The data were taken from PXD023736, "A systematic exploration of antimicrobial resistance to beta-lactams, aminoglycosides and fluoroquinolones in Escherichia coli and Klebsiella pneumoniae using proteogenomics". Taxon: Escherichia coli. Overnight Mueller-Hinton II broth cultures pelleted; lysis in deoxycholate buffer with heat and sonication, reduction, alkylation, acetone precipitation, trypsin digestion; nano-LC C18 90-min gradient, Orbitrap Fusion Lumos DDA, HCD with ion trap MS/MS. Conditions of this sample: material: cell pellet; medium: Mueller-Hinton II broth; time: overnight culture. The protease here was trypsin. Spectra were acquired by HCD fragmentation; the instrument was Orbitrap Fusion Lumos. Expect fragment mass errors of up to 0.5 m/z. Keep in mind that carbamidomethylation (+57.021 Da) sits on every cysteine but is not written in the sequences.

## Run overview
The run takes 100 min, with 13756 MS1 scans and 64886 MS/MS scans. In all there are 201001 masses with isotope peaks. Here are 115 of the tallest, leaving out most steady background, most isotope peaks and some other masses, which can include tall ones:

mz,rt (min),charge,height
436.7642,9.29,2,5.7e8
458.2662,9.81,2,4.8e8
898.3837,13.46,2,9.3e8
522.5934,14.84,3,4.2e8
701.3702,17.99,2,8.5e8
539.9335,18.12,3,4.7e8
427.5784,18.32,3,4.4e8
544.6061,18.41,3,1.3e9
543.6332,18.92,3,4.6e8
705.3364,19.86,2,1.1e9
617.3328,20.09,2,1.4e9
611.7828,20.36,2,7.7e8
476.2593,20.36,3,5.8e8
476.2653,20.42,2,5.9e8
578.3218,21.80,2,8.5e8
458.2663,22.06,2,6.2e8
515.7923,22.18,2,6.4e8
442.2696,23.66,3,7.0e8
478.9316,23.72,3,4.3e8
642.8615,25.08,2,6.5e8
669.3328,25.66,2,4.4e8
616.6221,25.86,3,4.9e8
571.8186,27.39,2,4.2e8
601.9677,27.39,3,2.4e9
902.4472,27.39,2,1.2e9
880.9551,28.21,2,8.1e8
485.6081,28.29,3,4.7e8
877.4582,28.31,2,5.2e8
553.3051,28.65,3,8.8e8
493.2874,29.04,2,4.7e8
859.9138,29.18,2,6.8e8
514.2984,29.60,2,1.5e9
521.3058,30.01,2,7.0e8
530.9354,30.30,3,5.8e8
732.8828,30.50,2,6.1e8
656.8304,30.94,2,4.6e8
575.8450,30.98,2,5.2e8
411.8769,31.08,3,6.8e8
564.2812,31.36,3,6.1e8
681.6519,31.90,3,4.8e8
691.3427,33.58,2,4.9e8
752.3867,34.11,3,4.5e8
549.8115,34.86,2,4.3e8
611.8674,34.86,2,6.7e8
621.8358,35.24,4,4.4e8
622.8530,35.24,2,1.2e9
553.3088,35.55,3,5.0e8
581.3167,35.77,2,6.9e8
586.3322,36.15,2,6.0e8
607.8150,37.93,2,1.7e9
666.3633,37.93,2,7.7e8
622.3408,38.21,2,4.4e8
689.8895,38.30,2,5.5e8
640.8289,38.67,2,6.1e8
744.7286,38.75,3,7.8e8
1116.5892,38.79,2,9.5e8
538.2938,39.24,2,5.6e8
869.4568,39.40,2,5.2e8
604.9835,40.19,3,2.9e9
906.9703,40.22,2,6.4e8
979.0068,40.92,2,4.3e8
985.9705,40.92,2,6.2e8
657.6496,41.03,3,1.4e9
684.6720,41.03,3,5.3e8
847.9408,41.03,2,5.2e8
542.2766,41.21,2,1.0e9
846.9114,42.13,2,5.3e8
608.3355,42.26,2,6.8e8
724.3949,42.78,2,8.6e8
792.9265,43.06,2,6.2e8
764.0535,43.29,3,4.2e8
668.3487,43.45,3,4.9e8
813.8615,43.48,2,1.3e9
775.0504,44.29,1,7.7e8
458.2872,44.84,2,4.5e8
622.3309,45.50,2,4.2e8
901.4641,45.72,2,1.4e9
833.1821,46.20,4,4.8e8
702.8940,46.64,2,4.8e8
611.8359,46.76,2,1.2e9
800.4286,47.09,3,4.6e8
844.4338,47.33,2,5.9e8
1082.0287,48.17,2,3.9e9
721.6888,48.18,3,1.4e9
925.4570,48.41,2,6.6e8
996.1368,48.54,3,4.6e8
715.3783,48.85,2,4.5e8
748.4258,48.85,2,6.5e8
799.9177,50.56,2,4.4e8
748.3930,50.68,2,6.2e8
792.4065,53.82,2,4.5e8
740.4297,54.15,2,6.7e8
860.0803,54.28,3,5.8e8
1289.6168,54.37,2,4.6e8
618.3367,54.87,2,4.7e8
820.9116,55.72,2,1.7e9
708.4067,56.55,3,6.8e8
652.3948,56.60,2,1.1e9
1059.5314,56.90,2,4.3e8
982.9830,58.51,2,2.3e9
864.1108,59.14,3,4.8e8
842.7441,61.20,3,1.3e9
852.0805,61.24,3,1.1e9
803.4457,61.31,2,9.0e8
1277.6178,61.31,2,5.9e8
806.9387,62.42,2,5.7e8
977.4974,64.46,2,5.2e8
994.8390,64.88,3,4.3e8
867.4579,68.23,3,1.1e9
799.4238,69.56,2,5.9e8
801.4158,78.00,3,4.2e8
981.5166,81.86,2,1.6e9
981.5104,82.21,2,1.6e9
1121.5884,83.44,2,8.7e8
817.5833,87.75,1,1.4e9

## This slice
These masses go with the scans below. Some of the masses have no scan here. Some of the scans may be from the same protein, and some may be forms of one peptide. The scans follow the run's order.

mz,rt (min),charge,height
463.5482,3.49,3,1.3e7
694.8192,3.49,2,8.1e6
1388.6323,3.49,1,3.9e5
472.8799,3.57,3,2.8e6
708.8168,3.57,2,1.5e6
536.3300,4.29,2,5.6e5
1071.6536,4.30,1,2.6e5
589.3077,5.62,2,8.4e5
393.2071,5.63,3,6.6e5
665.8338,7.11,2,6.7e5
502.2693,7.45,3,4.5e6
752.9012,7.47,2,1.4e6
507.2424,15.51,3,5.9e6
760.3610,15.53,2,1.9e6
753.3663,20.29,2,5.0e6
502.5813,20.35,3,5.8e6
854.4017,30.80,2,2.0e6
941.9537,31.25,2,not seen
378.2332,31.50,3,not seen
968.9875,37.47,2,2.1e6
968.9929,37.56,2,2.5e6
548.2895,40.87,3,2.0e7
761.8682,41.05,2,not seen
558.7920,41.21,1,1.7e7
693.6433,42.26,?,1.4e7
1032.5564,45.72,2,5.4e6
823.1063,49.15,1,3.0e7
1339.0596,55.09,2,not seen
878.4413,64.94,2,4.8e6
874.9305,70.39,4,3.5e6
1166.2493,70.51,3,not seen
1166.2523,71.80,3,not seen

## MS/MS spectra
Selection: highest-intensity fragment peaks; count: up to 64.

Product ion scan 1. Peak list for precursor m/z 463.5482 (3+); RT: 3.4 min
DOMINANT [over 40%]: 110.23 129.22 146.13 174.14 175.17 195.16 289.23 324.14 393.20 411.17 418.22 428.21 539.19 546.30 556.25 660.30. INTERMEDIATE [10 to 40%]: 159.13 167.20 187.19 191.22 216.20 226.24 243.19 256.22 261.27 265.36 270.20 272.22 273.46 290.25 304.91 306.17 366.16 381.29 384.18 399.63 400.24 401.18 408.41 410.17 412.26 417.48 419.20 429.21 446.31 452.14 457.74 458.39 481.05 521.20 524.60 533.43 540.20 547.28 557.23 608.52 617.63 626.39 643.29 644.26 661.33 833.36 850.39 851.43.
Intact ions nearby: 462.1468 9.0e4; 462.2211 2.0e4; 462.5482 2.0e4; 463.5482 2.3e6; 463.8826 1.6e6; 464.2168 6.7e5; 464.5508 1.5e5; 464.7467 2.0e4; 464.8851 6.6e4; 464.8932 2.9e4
Fragment ions: y1 175.17, y2 289.23, y3 418.22, y4 546.30, y5 660.30, y6 850.39, y8²⁺ 533.43, y10²⁺ 626.39, b2 195.16, b3 324.14, b4 411.17, b5 539.19, b5²⁺ 270.20, y3-H2O 400.24, y6-NH3 833.36, b3-H2O 306.17, b5-H2O 521.20, b5-H2O²⁺ 261.27, a2 167.20, prec-H2O³⁺ 457.74, imm(H) 110.23, b4 13C 412.26, y3 13C 419.20, b5 13C 540.20, y4 13C 547.28, y5 13C 661.33, y6 13C 851.43
Candidate peptides: {"HGESQW[Trp->Kynurenin]NKENR": "90%"}
Source protein: 2,3-bisphosphoglycerate-dependent phosphoglycerate mutase (gpmA, P62709)

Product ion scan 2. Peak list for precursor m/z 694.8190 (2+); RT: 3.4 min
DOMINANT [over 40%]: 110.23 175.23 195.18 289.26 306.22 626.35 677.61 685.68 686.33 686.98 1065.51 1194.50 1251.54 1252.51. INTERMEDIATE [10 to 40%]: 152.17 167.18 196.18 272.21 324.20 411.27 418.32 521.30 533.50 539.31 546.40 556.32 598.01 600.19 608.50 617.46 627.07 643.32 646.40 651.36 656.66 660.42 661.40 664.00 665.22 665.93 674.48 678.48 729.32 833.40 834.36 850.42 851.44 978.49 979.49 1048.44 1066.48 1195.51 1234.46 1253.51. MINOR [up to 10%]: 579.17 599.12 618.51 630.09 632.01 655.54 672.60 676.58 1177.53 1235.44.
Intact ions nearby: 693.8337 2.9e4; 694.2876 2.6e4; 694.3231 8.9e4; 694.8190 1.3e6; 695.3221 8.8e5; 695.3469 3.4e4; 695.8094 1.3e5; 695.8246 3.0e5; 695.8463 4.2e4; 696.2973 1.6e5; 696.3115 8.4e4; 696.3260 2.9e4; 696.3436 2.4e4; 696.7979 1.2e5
Same neutral mass as scan 1, in a different charge state and at about the same time. Recurring here: that scan's y1, y2, y3, y4, y5, y6, y8²⁺ and y10²⁺.
Fragment ions: y1 175.23, y2 289.26, y3 418.32, y4 546.40, y5 660.42, y6 850.42, y7 978.49, y8 1065.51, y8²⁺ 533.50, y9 1194.50, y9²⁺ 598.01, y10 1251.54, y10²⁺ 626.35, b2 195.18, b3 324.20, b4 411.27, b5 539.31, b6 729.32, y2-NH3 272.21, y9-NH3 1177.53, b3-H2O 306.22, b5-H2O 521.30, a2 167.18, prec-H2O²⁺ 685.68, y5 13C 661.40, y6 13C 851.44, y7 13C 979.49, y8 13C 1066.48, y9 13C 1195.51, y10 13C 1252.51
Candidate peptides: {"HGESQW[Trp->Kynurenin]NKENR": "90%"}
Source protein: 2,3-bisphosphoglycerate-dependent phosphoglycerate mutase (gpmA, P62709)

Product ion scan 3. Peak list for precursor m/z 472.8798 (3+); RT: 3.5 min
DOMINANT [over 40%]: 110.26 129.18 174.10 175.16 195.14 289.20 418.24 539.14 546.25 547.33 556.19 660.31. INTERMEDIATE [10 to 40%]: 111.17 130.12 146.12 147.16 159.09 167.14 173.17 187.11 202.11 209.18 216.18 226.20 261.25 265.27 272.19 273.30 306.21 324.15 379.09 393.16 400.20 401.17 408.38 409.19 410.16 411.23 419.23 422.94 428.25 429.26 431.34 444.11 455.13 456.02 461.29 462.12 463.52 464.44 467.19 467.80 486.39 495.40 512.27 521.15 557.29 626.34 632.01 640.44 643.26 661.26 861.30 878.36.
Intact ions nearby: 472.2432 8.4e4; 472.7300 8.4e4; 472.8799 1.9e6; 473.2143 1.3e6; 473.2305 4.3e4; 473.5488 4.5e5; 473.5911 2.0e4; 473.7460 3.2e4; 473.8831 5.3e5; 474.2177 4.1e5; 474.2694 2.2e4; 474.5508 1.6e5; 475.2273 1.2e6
Relative to scan 2, this peptide measures about 27.99 Da heavier. Shared peaks include that scan's b3, b4, b5, y1, y2, y3, y4 and y5. Moved by the same mass, divided by the ion's charge: scan 2's y6 to 878.36, y8²⁺ to 547.33, y10²⁺ to 640.44.
Fragment ions: y1 175.16, y2 289.20, y3 418.24, y4 546.25, y5 660.31, y6 878.36, y8²⁺ 547.33, y10²⁺ 640.44, b2 195.14, b3 324.15, b4 411.23, b5 539.14, b6²⁺ 379.09, y2-NH3 272.19, y3-H2O 400.20, b4-H2O 393.16, b5-H2O²⁺ 261.25, a2 167.14, prec-H2O³⁺ 467.19, y3 13C 419.23, y5 13C 661.26
Candidate peptides: {"HGESQW[Dioxidation]NKENR": "90%"}
Source protein: 2,3-bisphosphoglycerate-dependent phosphoglycerate mutase (gpmA, P62709)

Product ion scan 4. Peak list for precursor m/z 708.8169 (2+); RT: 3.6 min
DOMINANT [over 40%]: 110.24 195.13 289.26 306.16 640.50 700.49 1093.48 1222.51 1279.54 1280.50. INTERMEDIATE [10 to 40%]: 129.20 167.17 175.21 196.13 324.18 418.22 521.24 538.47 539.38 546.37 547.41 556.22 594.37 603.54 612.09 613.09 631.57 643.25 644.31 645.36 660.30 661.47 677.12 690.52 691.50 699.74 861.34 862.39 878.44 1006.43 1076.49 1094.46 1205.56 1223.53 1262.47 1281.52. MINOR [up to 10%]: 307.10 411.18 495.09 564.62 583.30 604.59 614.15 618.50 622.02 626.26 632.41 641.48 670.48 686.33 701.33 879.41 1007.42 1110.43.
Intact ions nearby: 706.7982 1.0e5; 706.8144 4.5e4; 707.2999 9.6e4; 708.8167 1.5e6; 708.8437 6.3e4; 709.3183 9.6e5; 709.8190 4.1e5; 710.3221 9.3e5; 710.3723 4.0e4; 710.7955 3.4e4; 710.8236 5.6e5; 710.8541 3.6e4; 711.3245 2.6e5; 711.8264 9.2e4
The same neutral mass as scan 3, at another charge and at about the same time. The peaks in common include that scan's y1, y2, y3, y4, y5, y6, y8²⁺ and y10²⁺.
Fragment ions: y1 175.21, y2 289.26, y3 418.22, y4 546.37, y5 660.30, y6 878.44, y7 1006.43, y8 1093.48, y8²⁺ 547.41, y9 1222.51, y10 1279.54, y10²⁺ 640.50, b2 195.13, b3 324.18, b4 411.18, b5 539.38, b10²⁺ 622.02, y8-NH3 1076.49, y9-NH3 1205.56, b3-H2O 306.16, b5-H2O 521.24, b9-H2O 1110.43, a2 167.17, prec-H2O²⁺ 699.74, y5 13C 661.47, y6 13C 879.41, y7 13C 1007.42, y8 13C 1094.46, y9 13C 1223.53, y10 13C 1280.50
Candidate peptides: {"HGESQW[Dioxidation]NKENR": "90%"}
Source protein: 2,3-bisphosphoglycerate-dependent phosphoglycerate mutase (gpmA, P62709)

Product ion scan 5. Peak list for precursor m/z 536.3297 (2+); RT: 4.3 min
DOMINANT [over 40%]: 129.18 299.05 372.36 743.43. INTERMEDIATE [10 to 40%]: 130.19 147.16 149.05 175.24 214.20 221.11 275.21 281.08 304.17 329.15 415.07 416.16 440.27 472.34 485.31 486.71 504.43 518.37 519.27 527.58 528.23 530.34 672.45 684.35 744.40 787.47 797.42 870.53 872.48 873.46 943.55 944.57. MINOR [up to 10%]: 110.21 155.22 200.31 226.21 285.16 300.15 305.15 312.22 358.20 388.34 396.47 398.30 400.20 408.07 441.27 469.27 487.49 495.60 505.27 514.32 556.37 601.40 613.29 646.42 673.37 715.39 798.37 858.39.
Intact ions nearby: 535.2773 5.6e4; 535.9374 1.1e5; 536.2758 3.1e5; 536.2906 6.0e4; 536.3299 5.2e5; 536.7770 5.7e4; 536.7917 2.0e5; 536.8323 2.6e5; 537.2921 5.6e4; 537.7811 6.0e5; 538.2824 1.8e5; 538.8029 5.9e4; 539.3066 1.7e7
Fragment ions: y1 147.16, y2 275.21, y3 388.34, y5 530.34, y6 601.40, y7 672.45, y8 743.43, y8²⁺ 372.36, y9 872.48, y10 943.55, y10²⁺ 472.34, b2 200.31, b3 329.15, b4 400.20, b7 613.29, b8 684.35, b9 797.42, y1-H2O 129.18, b3-NH3 312.22, a6 514.32, prec-H2O²⁺ 527.58, y8 13C 744.40, b9 13C 798.37, y9 13C 873.46, y10 13C 944.57
Candidate peptides: {"KAEAAAAALKK": "99%"}
Source protein: Tol-Pal system protein TolA (tolA, P19934)

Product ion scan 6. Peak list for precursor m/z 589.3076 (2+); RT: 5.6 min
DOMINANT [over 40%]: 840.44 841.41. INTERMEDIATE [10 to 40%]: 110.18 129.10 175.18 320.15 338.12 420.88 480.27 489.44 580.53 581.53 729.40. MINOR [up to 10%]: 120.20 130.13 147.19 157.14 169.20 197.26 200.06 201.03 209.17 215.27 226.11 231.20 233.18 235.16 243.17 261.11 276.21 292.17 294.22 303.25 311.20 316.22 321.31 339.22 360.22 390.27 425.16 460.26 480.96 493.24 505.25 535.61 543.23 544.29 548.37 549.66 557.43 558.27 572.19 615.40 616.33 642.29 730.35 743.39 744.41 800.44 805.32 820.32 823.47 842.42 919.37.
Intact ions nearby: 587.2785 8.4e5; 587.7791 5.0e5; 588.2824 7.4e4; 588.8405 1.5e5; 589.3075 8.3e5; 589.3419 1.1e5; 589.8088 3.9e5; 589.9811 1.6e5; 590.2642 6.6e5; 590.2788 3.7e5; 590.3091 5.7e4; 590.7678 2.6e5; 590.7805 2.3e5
Fragment ions: y1 175.18, y2 303.25, y4 544.29, y5 615.40, y6 743.39, y7 840.44, y7²⁺ 420.88, y8²⁺ 489.44, b2 201.03, b3 338.12, y1-H2O 157.14, y7-NH3 823.47, b3-H2O 320.15, prec-H2O²⁺ 580.53, imm(H) 110.18, y7 13C 841.41
Candidate peptides: {"EAHPQAQLQR": "99%"}
Source protein: tRNA 5-methylaminomethyl-2-thiouridine biosynthesis bifunctional protein MnmC (mnmC, P77182)

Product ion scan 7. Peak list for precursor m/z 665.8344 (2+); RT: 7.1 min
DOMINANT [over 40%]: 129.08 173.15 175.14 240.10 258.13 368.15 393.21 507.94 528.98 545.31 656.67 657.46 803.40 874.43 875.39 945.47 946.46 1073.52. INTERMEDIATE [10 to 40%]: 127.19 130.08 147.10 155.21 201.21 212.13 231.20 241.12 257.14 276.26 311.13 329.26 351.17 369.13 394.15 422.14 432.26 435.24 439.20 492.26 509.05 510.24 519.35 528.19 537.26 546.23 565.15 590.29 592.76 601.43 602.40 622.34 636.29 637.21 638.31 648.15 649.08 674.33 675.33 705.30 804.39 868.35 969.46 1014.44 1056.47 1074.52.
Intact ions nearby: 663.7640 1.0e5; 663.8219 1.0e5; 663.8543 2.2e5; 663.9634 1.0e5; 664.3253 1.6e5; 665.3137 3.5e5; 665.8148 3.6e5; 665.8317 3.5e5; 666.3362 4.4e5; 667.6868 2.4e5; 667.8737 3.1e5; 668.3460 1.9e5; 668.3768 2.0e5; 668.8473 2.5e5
Fragment ions: y1 147.10, y2 276.26, y3 432.26, y4 545.31, y5 674.33, y6 803.40, y7 874.43, y8 945.47, y9 1073.52, y9²⁺ 537.26, y10²⁺ 601.43, b2 258.13, b5 528.19, y1-H2O 129.08, y9-NH3 1056.47, b2-H2O 240.10, b3-H2O 368.15, b4-H2O 439.20, prec-H2O²⁺ 656.67, y5 13C 675.33, y6 13C 804.39, y7 13C 875.39, y8 13C 946.46, y9 13C 1074.52
Candidate peptides: {"EQQAAEELREK": "99%"}
Source protein: Tol-Pal system protein TolA (tolA, P19934)

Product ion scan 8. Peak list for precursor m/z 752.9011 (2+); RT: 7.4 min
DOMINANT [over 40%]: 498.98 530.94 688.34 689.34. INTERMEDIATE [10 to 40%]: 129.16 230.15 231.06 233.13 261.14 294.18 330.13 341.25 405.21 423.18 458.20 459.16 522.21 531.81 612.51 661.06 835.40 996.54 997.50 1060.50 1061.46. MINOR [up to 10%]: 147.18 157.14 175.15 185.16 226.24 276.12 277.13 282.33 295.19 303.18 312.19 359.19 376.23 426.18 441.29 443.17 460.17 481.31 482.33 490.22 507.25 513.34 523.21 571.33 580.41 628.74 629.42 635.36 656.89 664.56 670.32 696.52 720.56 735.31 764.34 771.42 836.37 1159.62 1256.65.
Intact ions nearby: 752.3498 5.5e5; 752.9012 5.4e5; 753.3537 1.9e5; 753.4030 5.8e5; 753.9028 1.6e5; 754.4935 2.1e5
Fragment ions: y1 175.15, y2 303.18, y4 507.25, y5 635.36, y6 764.34, y7 835.40, y8²⁺ 482.33, y9 1060.50, y9²⁺ 530.94, y10²⁺ 612.51, y11²⁺ 661.06, y12²⁺ 696.52, b2 185.16, b3 282.33, b6 670.32, y4-NH3 490.22, y7 13C 836.37, y9 13C 1061.46
Candidate peptides: {"IAPYPQAEKGM[Oxidation]KR": "99%"}
Source protein: Ecotin (eco, Q8XE46)

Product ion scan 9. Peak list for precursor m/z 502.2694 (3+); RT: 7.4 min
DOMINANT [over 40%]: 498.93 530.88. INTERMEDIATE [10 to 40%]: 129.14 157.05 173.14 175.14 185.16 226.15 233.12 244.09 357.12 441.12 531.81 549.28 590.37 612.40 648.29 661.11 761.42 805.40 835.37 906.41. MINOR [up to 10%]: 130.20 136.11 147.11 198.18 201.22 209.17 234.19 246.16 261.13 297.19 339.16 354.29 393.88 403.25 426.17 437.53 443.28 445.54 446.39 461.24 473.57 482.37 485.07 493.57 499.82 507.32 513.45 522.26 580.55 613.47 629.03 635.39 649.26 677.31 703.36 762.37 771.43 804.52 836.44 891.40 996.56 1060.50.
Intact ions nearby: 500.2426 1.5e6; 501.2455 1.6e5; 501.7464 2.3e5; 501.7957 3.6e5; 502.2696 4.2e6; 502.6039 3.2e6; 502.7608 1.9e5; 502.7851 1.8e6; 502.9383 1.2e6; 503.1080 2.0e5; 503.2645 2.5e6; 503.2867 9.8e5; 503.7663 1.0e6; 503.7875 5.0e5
Same neutral mass as scan 8, at another charge and at about the same time. The peaks in common include scan 8's y4, y5, y7, y8²⁺, y9, y9²⁺, y10²⁺ and y11²⁺.
Fragment ions: y1 175.14, y4 507.32, y5 635.39, y7 835.37, y8²⁺ 482.37, y9 1060.50, y9²⁺ 530.88, y9³⁺ 354.29, y10²⁺ 612.40, y11²⁺ 661.11, y11³⁺ 441.12, b2 185.16, y1-H2O or a2 157.05, imm(Y) 136.11, y7 13C 836.44
Candidate peptides: {"IAPYPQAEKGM[Oxidation]KR": "99%"}
Source protein: Ecotin (eco, Q8XE46)

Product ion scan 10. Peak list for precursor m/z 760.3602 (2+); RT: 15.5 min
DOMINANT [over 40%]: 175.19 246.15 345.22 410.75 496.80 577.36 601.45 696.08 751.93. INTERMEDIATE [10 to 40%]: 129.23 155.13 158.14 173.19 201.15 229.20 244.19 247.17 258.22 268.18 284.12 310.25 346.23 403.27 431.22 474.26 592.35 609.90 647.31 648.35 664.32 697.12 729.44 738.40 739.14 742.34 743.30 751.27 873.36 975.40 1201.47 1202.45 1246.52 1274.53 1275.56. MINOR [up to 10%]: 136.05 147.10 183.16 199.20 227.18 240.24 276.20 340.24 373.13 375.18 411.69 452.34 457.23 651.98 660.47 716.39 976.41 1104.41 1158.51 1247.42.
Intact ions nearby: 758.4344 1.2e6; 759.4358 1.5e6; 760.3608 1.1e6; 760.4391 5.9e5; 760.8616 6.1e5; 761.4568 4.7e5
Fragment ions: y1 175.19, y2 246.15, y3 375.18, y4 474.26, y5 664.32, y6²⁺ 410.75, y8²⁺ 496.80, y10²⁺ 609.90, y11²⁺ 660.47, y12²⁺ 696.08, b2 201.15, b11 1274.53, y1-NH3 158.14, y2-NH3 229.20, y4-NH3 457.23, y5-NH3 647.31, y8-NH3 975.40, b2-H2O 183.16, b3-H2O 284.12, a2 173.19, prec-H2O²⁺ 751.27, y8-NH3 13C 976.41, b11 13C 1275.56
Candidate peptides: {"EATPEGDRW[Trp->Kynurenin]VEAR": "90%"}
Source protein: Molybdopterin synthase catalytic subunit (moaE, P30749)

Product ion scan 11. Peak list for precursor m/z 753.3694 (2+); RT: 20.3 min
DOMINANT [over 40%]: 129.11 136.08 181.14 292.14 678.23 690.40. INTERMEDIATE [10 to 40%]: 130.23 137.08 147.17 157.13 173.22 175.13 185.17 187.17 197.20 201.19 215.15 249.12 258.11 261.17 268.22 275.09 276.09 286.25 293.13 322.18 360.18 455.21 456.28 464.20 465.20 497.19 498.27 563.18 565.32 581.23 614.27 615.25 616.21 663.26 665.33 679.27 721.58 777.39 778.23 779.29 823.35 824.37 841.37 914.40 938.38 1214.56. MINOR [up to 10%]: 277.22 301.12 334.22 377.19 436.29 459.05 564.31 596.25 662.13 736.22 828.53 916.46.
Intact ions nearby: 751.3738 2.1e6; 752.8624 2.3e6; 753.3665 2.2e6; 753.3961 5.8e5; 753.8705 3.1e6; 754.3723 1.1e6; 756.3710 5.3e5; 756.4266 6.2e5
Fragment ions: y1 147.17, y3 377.19, y5 581.23, y6 678.23, y7 841.37, b2 185.17, b3 286.25, b6 665.33, b7 828.53, y1-H2O 129.11, y3-NH3 360.18, b3-H2O 268.22, a2 157.13, a3 or y2-H2O 258.11, imm(Y) 136.08, y6 13C 679.27
Candidate peptides: {"ALTLEHYPGM[Oxidation]TEK": "99%"}
Source protein: Molybdopterin synthase catalytic subunit (moaE, P30749)

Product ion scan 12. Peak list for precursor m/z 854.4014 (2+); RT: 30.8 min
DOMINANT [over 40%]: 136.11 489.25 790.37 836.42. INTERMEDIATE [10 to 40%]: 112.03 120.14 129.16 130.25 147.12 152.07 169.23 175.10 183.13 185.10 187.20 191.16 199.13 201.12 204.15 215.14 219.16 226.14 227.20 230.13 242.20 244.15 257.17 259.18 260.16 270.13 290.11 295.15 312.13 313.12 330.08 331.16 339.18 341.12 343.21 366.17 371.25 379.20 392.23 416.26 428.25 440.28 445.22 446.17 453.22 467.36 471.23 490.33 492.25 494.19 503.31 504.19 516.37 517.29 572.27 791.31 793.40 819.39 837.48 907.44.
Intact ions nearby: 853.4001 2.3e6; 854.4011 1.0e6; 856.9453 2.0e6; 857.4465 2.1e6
Fragment ions: y1 147.12, y5 516.37, y7 793.40, y8 907.44, b2 230.13, y1-H2O 129.16, y2-H2O 242.20, y3-NH3 371.25, b3-NH3 270.13, b4-NH3 341.12, a3 259.18, a4 330.08, b5-NH3 or y4-NH3 428.25, y4 or b5 445.22, imm(Y) 136.11
Candidate peptides: {"NN[Deamidated]GASGADINNYAGQIK": "75%", "N[Deamidated]NGASGADINNYAGQIK": "5%"}
These differ only in where the modification sits.
Source protein: Tol-Pal system protein TolA (tolA, P19934)

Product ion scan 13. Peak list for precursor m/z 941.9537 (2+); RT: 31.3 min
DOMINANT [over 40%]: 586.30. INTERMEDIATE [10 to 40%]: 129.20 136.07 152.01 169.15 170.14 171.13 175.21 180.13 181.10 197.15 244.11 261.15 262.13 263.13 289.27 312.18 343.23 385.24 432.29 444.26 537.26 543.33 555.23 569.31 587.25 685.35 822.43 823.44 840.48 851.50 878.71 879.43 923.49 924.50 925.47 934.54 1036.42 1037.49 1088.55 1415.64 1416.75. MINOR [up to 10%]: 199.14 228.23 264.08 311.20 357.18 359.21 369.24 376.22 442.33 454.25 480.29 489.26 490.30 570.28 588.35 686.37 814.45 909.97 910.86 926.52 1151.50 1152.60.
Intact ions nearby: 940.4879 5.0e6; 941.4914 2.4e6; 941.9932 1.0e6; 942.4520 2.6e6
Fragment ions: y1 175.21, y2 289.27, y5 586.30, y6 685.35, y7 822.43, y8 923.49, y9 1036.42, y10 1151.50, b2 261.15, y5-NH3 569.31, y4 or b4 489.26, y5 13C 587.25, y6 13C 686.37, y7 13C 823.44
Candidate peptides: {"IM[Oxidation]LDNEDITHVPAENR": "99%"}
Source protein: Spermidine/putrescine import ATP-binding protein PotA (potA, P69876)

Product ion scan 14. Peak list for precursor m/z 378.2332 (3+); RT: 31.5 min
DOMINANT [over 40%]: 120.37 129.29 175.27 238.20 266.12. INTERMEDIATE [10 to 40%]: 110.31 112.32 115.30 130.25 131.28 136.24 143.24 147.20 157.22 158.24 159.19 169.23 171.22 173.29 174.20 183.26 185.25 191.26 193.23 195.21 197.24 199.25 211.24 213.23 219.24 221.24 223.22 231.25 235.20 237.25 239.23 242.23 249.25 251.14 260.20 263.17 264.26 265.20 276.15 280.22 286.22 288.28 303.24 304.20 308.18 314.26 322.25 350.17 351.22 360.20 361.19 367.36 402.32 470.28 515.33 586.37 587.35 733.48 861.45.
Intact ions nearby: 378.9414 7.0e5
Fragment ions: y1 175.27, y2 303.24, y3 402.32, y4 515.33, y5 586.37, y6 733.48, y6²⁺ 367.36, y8 861.45, y2-NH3 286.22, a2 131.28, imm(F) 120.37, y5 13C 587.35
Candidate peptides: {"SAIGAFALVKR": "99%"}
Source protein: N-acetylglucosamine repressor (nagC, P0AF22)

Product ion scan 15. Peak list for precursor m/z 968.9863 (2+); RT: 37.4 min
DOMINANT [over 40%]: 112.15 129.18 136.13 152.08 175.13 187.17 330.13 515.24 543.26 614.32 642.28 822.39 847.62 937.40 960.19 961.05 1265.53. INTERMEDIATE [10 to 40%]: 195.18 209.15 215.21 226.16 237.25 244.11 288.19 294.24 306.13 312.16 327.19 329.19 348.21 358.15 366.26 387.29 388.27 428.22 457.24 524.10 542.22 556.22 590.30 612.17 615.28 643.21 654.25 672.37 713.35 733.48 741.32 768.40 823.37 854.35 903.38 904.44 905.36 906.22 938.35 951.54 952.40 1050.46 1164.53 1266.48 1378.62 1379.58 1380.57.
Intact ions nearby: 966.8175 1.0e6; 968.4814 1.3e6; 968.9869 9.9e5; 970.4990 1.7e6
Fragment ions: y1 175.13, y6 822.39, y7 937.40, y8 1050.46, y9 1164.53, y10 1265.53, y11 1378.62, b2 215.21, b6 672.37, y4-NH3 590.30, b5-NH3 542.22, b6-H2O 654.25, a2 187.17, a3 288.19, prec-H2O²⁺ 960.19, y6 13C 823.37, y7 13C 938.35, y10 13C 1266.48, y11 13C 1379.58
Candidate peptides: {"TLTDKLTNIDNTW[Trp->Kynurenin]NQR": "85%"}
Source protein: Uncharacterized protein YgiM (ygiM, P0ADU0)

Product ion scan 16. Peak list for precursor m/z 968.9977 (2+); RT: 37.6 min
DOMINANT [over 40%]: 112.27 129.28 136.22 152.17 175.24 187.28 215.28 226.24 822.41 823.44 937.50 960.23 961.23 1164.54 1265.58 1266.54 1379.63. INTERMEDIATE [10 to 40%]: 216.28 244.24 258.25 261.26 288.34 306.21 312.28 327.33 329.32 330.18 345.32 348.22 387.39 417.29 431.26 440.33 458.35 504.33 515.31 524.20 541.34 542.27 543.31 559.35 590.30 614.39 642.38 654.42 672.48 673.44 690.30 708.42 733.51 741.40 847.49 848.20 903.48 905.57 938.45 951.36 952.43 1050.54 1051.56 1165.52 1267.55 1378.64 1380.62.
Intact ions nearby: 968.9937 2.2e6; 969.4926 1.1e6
The same precursor as scan 15 and at about the same time. Shared peaks include scan 15's b6, y1, y6, y7, y8, y9, y10 and y11.
Fragment ions: y1 175.24, y3 417.29, y5 708.42, y6 822.41, y7 937.50, y8 1050.54, y9 1164.54, y10 1265.58, y11 1378.64, b2 215.28, b4 431.26, b5 559.35, b6 672.48, y4-NH3 590.30, b5-H2O 541.34, b5-NH3 542.27, b6-H2O 654.42, a2 187.28, a3 288.34, y5-H2O or y11²⁺ 690.30, prec-H2O²⁺ 960.23, y6 13C 823.44, y7 13C 938.45, y8 13C 1051.56, y9 13C 1165.52, y10 13C 1266.54, y11 13C 1379.63
Candidate peptides: {"TLTDKLTNIDNTW[Trp->Kynurenin]NQR": "90%"}
Source protein: Uncharacterized protein YgiM (ygiM, P0ADU0)

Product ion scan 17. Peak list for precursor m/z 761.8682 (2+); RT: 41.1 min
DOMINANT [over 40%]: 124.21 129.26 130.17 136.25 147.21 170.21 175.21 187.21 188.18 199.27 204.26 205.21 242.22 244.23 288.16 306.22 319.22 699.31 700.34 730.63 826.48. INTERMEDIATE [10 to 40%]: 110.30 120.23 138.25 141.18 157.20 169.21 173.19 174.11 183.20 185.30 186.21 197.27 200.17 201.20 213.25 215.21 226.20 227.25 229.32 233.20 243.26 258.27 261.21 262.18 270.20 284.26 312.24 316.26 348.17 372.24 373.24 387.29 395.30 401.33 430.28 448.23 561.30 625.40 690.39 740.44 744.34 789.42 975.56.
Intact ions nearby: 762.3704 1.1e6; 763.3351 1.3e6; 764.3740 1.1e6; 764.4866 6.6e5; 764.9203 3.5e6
Fragment ions: y1 147.21, y2 204.26, y3 319.22, y4 448.23, y5 561.30, y6 690.39, y7 789.42, y7²⁺ 395.30, y9 975.56, b3 306.22, b3-H2O 288.16, b4-H2O 401.33
Candidate peptides: {"GM[Oxidation]TLESVVELEN[Deamidated]GK": "99%"}
Source protein: Spermidine/putrescine import ATP-binding protein PotA (potA, P69876)

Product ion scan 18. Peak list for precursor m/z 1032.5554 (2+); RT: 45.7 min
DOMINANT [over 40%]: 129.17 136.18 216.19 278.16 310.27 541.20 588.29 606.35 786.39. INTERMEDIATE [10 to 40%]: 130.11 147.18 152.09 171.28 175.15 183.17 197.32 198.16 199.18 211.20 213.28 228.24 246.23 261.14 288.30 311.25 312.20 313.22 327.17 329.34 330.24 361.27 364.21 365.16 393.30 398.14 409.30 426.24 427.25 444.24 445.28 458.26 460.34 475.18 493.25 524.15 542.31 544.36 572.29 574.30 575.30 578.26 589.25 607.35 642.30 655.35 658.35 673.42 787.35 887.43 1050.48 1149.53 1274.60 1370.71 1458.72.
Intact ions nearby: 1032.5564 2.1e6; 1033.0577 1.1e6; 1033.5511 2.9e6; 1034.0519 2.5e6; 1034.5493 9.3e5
Fragment ions: y1 147.18, y2 246.23, y3 361.27, y4 460.34, y5 574.30, y7 786.39, y8 887.43, y9 1050.48, y10 1149.53, y13 1458.72, b2 278.16, b3 365.16, b4 493.25, b5 606.35, y1-H2O 129.17, y2-H2O 228.24, b2-NH3 261.14, b4-H2O 475.18, b5-H2O 588.29, a5 578.26, b5 13C 607.35, y7 13C 787.35
Candidate peptides: {"YNSKLPIVVYTPDNVDVK": "99%"}
Source protein: Ecotin (eco, Q8XE46)

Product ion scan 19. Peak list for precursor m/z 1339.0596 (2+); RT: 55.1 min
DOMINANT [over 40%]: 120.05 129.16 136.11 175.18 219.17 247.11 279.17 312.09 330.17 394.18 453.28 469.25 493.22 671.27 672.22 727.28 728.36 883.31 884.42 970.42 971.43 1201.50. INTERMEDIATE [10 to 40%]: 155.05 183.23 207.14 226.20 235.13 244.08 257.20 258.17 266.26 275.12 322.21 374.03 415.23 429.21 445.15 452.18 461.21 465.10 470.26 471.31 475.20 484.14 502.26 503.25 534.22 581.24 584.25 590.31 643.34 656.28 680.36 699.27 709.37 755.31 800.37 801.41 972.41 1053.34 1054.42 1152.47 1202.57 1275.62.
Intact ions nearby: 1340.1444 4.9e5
Fragment ions: y2 275.12, y4 503.25, y5 590.31, y6 727.28, y10 1201.50, b2 247.11, b3 394.18, b4 493.22, b6 709.37, y2-H2O 257.20, b4-H2O 475.20, a2 219.17, a4 465.10, y6 13C 728.36, y10 13C 1202.57
Candidate peptides: {"M[Oxidation]VM[Oxidation]VSEFFNEDDPDFDHSLDQK": "90%"}
Source protein: Spermidine/putrescine import ATP-binding protein PotA (potA, P69876)

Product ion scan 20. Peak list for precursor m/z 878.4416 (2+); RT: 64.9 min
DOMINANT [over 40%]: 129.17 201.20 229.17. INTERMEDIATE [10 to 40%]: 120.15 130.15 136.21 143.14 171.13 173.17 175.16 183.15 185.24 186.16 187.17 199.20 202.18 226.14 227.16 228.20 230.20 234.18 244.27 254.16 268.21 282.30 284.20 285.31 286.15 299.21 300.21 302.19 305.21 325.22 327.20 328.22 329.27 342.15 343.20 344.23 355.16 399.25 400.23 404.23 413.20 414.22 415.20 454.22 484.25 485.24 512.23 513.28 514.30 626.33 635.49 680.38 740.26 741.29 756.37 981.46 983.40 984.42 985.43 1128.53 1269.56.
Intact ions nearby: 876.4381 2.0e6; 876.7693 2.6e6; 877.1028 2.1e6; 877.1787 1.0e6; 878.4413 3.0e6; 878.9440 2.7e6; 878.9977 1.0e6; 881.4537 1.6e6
Fragment ions: y2 234.18, y3 305.21, y4 404.23, y6 680.38, y9 981.46, y10 1128.53, b2 229.17, y1-H2O 129.17, b3-H2O 282.30, a2 201.20, imm(F) 120.15, imm(Y) 136.21
Candidate peptides: {"DIAGTGLFDGEYLVASK": "90%", "DIGGTGLFDAEYLVASK": "5%"}
More than one peptide fits the precursor and some of the fragments.
Source protein: Uncharacterized lipoprotein GfcD (gfcD, P75882)

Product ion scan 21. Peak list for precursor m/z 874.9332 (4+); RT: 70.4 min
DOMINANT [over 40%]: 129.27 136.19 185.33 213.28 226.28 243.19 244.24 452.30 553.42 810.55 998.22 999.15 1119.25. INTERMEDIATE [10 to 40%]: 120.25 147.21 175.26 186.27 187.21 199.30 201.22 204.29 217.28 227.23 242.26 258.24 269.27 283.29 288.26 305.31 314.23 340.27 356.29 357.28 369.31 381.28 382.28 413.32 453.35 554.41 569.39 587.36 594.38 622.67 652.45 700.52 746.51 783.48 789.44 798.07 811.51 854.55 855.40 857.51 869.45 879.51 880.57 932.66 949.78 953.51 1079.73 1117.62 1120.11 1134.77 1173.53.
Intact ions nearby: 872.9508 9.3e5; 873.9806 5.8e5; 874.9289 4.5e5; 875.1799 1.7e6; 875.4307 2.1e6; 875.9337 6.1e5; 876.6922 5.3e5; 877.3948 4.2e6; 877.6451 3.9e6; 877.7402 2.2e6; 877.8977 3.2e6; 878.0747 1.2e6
Fragment ions: y1 147.21, y2 204.29, y3 305.31, y4 452.30, y5 553.42, y6 652.45, y9 879.51, y15²⁺ 798.07, y16²⁺ 854.55, y17²⁺ 949.78, y18²⁺ 998.22, y19²⁺ 1079.73, b2 213.28, b4 369.31, b6 594.38, y1-H2O 129.27, y2-NH3 187.21, a2 185.33, imm(F) 120.25, imm(Y) 136.19
Candidate peptides: {"IVVGPQPFSVGEEYPW[Trp->Kynurenin]LAERDEDGAVVTFTGK": "40%"}
Source protein: Molybdopterin synthase catalytic subunit (moaE, P30749), if the peptide is right

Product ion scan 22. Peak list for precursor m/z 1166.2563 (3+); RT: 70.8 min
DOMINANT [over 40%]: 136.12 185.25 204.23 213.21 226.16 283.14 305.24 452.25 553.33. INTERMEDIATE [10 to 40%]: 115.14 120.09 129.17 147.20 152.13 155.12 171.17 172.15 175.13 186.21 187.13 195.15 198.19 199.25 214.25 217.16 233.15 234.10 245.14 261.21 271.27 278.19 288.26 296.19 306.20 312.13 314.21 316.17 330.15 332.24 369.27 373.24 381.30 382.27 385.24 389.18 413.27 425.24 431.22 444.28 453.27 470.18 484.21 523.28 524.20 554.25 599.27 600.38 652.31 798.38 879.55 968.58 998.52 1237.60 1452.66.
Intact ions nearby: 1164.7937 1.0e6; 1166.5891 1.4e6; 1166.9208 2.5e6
Fragment ions: y1 147.20, y2 204.23, y3 305.24, y4 452.25, y5 553.33, y6 652.31, y9 879.55, y15²⁺ 798.38, y26²⁺ 1452.66, y26³⁺ 968.58, b2 213.21, b3 312.13, b4 369.27, y1-H2O 129.17, b2-H2O 195.15, a2 185.25, imm(F) 120.09, imm(Y) 136.12, y4 13C 453.27
Candidate peptides: {"IVVGPQPFSVGEEYPW[Trp->Kynurenin]LAERDEDGAVVTFTGK": "25%"}
Source protein: Molybdopterin synthase catalytic subunit (moaE, P30749), if the peptide is right

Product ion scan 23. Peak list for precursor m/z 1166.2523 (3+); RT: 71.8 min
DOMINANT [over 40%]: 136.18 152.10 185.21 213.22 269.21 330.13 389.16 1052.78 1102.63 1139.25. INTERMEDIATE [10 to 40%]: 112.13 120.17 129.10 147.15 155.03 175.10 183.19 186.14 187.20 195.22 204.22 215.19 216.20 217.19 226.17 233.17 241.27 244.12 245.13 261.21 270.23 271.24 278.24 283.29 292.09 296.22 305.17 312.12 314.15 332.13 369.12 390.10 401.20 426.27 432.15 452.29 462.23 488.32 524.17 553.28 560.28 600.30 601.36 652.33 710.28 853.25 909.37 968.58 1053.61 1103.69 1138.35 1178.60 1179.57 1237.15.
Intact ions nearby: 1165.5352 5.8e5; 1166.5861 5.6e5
Fragment ions: y1 147.15, y2 204.22, y3 305.17, y4 452.29, y5 553.28, y6 652.33, y22²⁺ 1237.15, y26³⁺ 968.58, b2 213.22, b3 312.12, b4 369.12, y1-H2O 129.10, b2-H2O 195.22, b21-H2O²⁺ 1178.60, a2 185.21, imm(F) 120.17, imm(Y) 136.18
Candidate peptides: {"IVVGPQPFSVGEEYPW[Trp->Kynurenin]LAERDEDGAVVTFTGK": "30%"}
Source protein: Molybdopterin synthase catalytic subunit (moaE, P30749), if the peptide is right

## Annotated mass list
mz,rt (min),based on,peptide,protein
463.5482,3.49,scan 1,HGESQW[Trp->Kynurenin]NKENR,gpmA
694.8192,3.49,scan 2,HGESQW[Trp->Kynurenin]NKENR,gpmA
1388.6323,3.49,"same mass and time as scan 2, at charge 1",HGESQW[Trp->Kynurenin]NKENR,gpmA
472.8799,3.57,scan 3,HGESQW[Dioxidation]NKENR,gpmA
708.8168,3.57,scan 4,HGESQW[Dioxidation]NKENR,gpmA
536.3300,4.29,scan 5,KAEAAAAALKK,tolA
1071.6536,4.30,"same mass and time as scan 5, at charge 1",KAEAAAAALKK,tolA
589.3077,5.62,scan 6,EAHPQAQLQR,mnmC
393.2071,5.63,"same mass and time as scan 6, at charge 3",EAHPQAQLQR,mnmC
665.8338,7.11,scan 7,EQQAAEELREK,tolA
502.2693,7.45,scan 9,IAPYPQAEKGM[Oxidation]KR,eco
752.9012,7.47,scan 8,IAPYPQAEKGM[Oxidation]KR,eco
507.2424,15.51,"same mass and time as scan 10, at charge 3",EATPEGDRW[Trp->Kynurenin]VEAR,moaE
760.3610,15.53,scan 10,EATPEGDRW[Trp->Kynurenin]VEAR,moaE
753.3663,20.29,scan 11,ALTLEHYPGM[Oxidation]TEK,moaE
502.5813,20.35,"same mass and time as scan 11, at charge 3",ALTLEHYPGM[Oxidation]TEK,moaE
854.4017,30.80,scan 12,NN[Deamidated]GASGADINNYAGQIK (site uncertain),tolA
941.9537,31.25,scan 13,IM[Oxidation]LDNEDITHVPAENR,potA
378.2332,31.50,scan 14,SAIGAFALVKR,nagC
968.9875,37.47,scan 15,TLTDKLTNIDNTW[Trp->Kynurenin]NQR,ygiM
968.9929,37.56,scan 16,TLTDKLTNIDNTW[Trp->Kynurenin]NQR,ygiM
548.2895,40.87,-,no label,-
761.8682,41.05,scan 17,GM[Oxidation]TLESVVELEN[Deamidated]GK,potA
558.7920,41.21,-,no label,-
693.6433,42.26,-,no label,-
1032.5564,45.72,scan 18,YNSKLPIVVYTPDNVDVK,eco
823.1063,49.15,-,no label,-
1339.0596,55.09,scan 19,M[Oxidation]VM[Oxidation]VSEFFNEDDPDFDHSLDQK,potA
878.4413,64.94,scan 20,DIAGTGLFDGEYLVASK,gfcD
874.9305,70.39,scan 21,IVVGPQPFSVGEEYPW[Trp->Kynurenin]LAERDEDGAVVTFTGK (only a guess),"moaE, if the peptide is right"
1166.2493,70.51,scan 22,IVVGPQPFSVGEEYPW[Trp->Kynurenin]LAERDEDGAVVTFTGK (only a guess),"moaE, if the peptide is right"
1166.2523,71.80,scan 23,IVVGPQPFSVGEEYPW[Trp->Kynurenin]LAERDEDGAVVTFTGK (only a guess),"moaE, if the peptide is right"

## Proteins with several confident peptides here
- Scans 5, 7 and 12: 3 peptides of Tol-Pal system protein TolA (tolA, P19934). These scans cover residues 85-95, 185-195 and 329-345 of its 421 residues.
- Scans 8, 9 and 18: 2 peptides of Ecotin (eco, Q8XE46). These scans cover residues 30-42 and 129-146 of its 162 residues.
- Scans 10 and 11: 2 peptides of Molybdopterin synthase catalytic subunit (moaE, P30749). These scans cover residues 49-61 and 128-140 of its 150 residues. Scans 21, 22 and 23 may belong here too.
- Scans 13, 17 and 19: 3 peptides of Spermidine/putrescine import ATP-binding protein PotA (potA, P69876). These scans cover residues 74-89 and 324-359 of its 378 residues.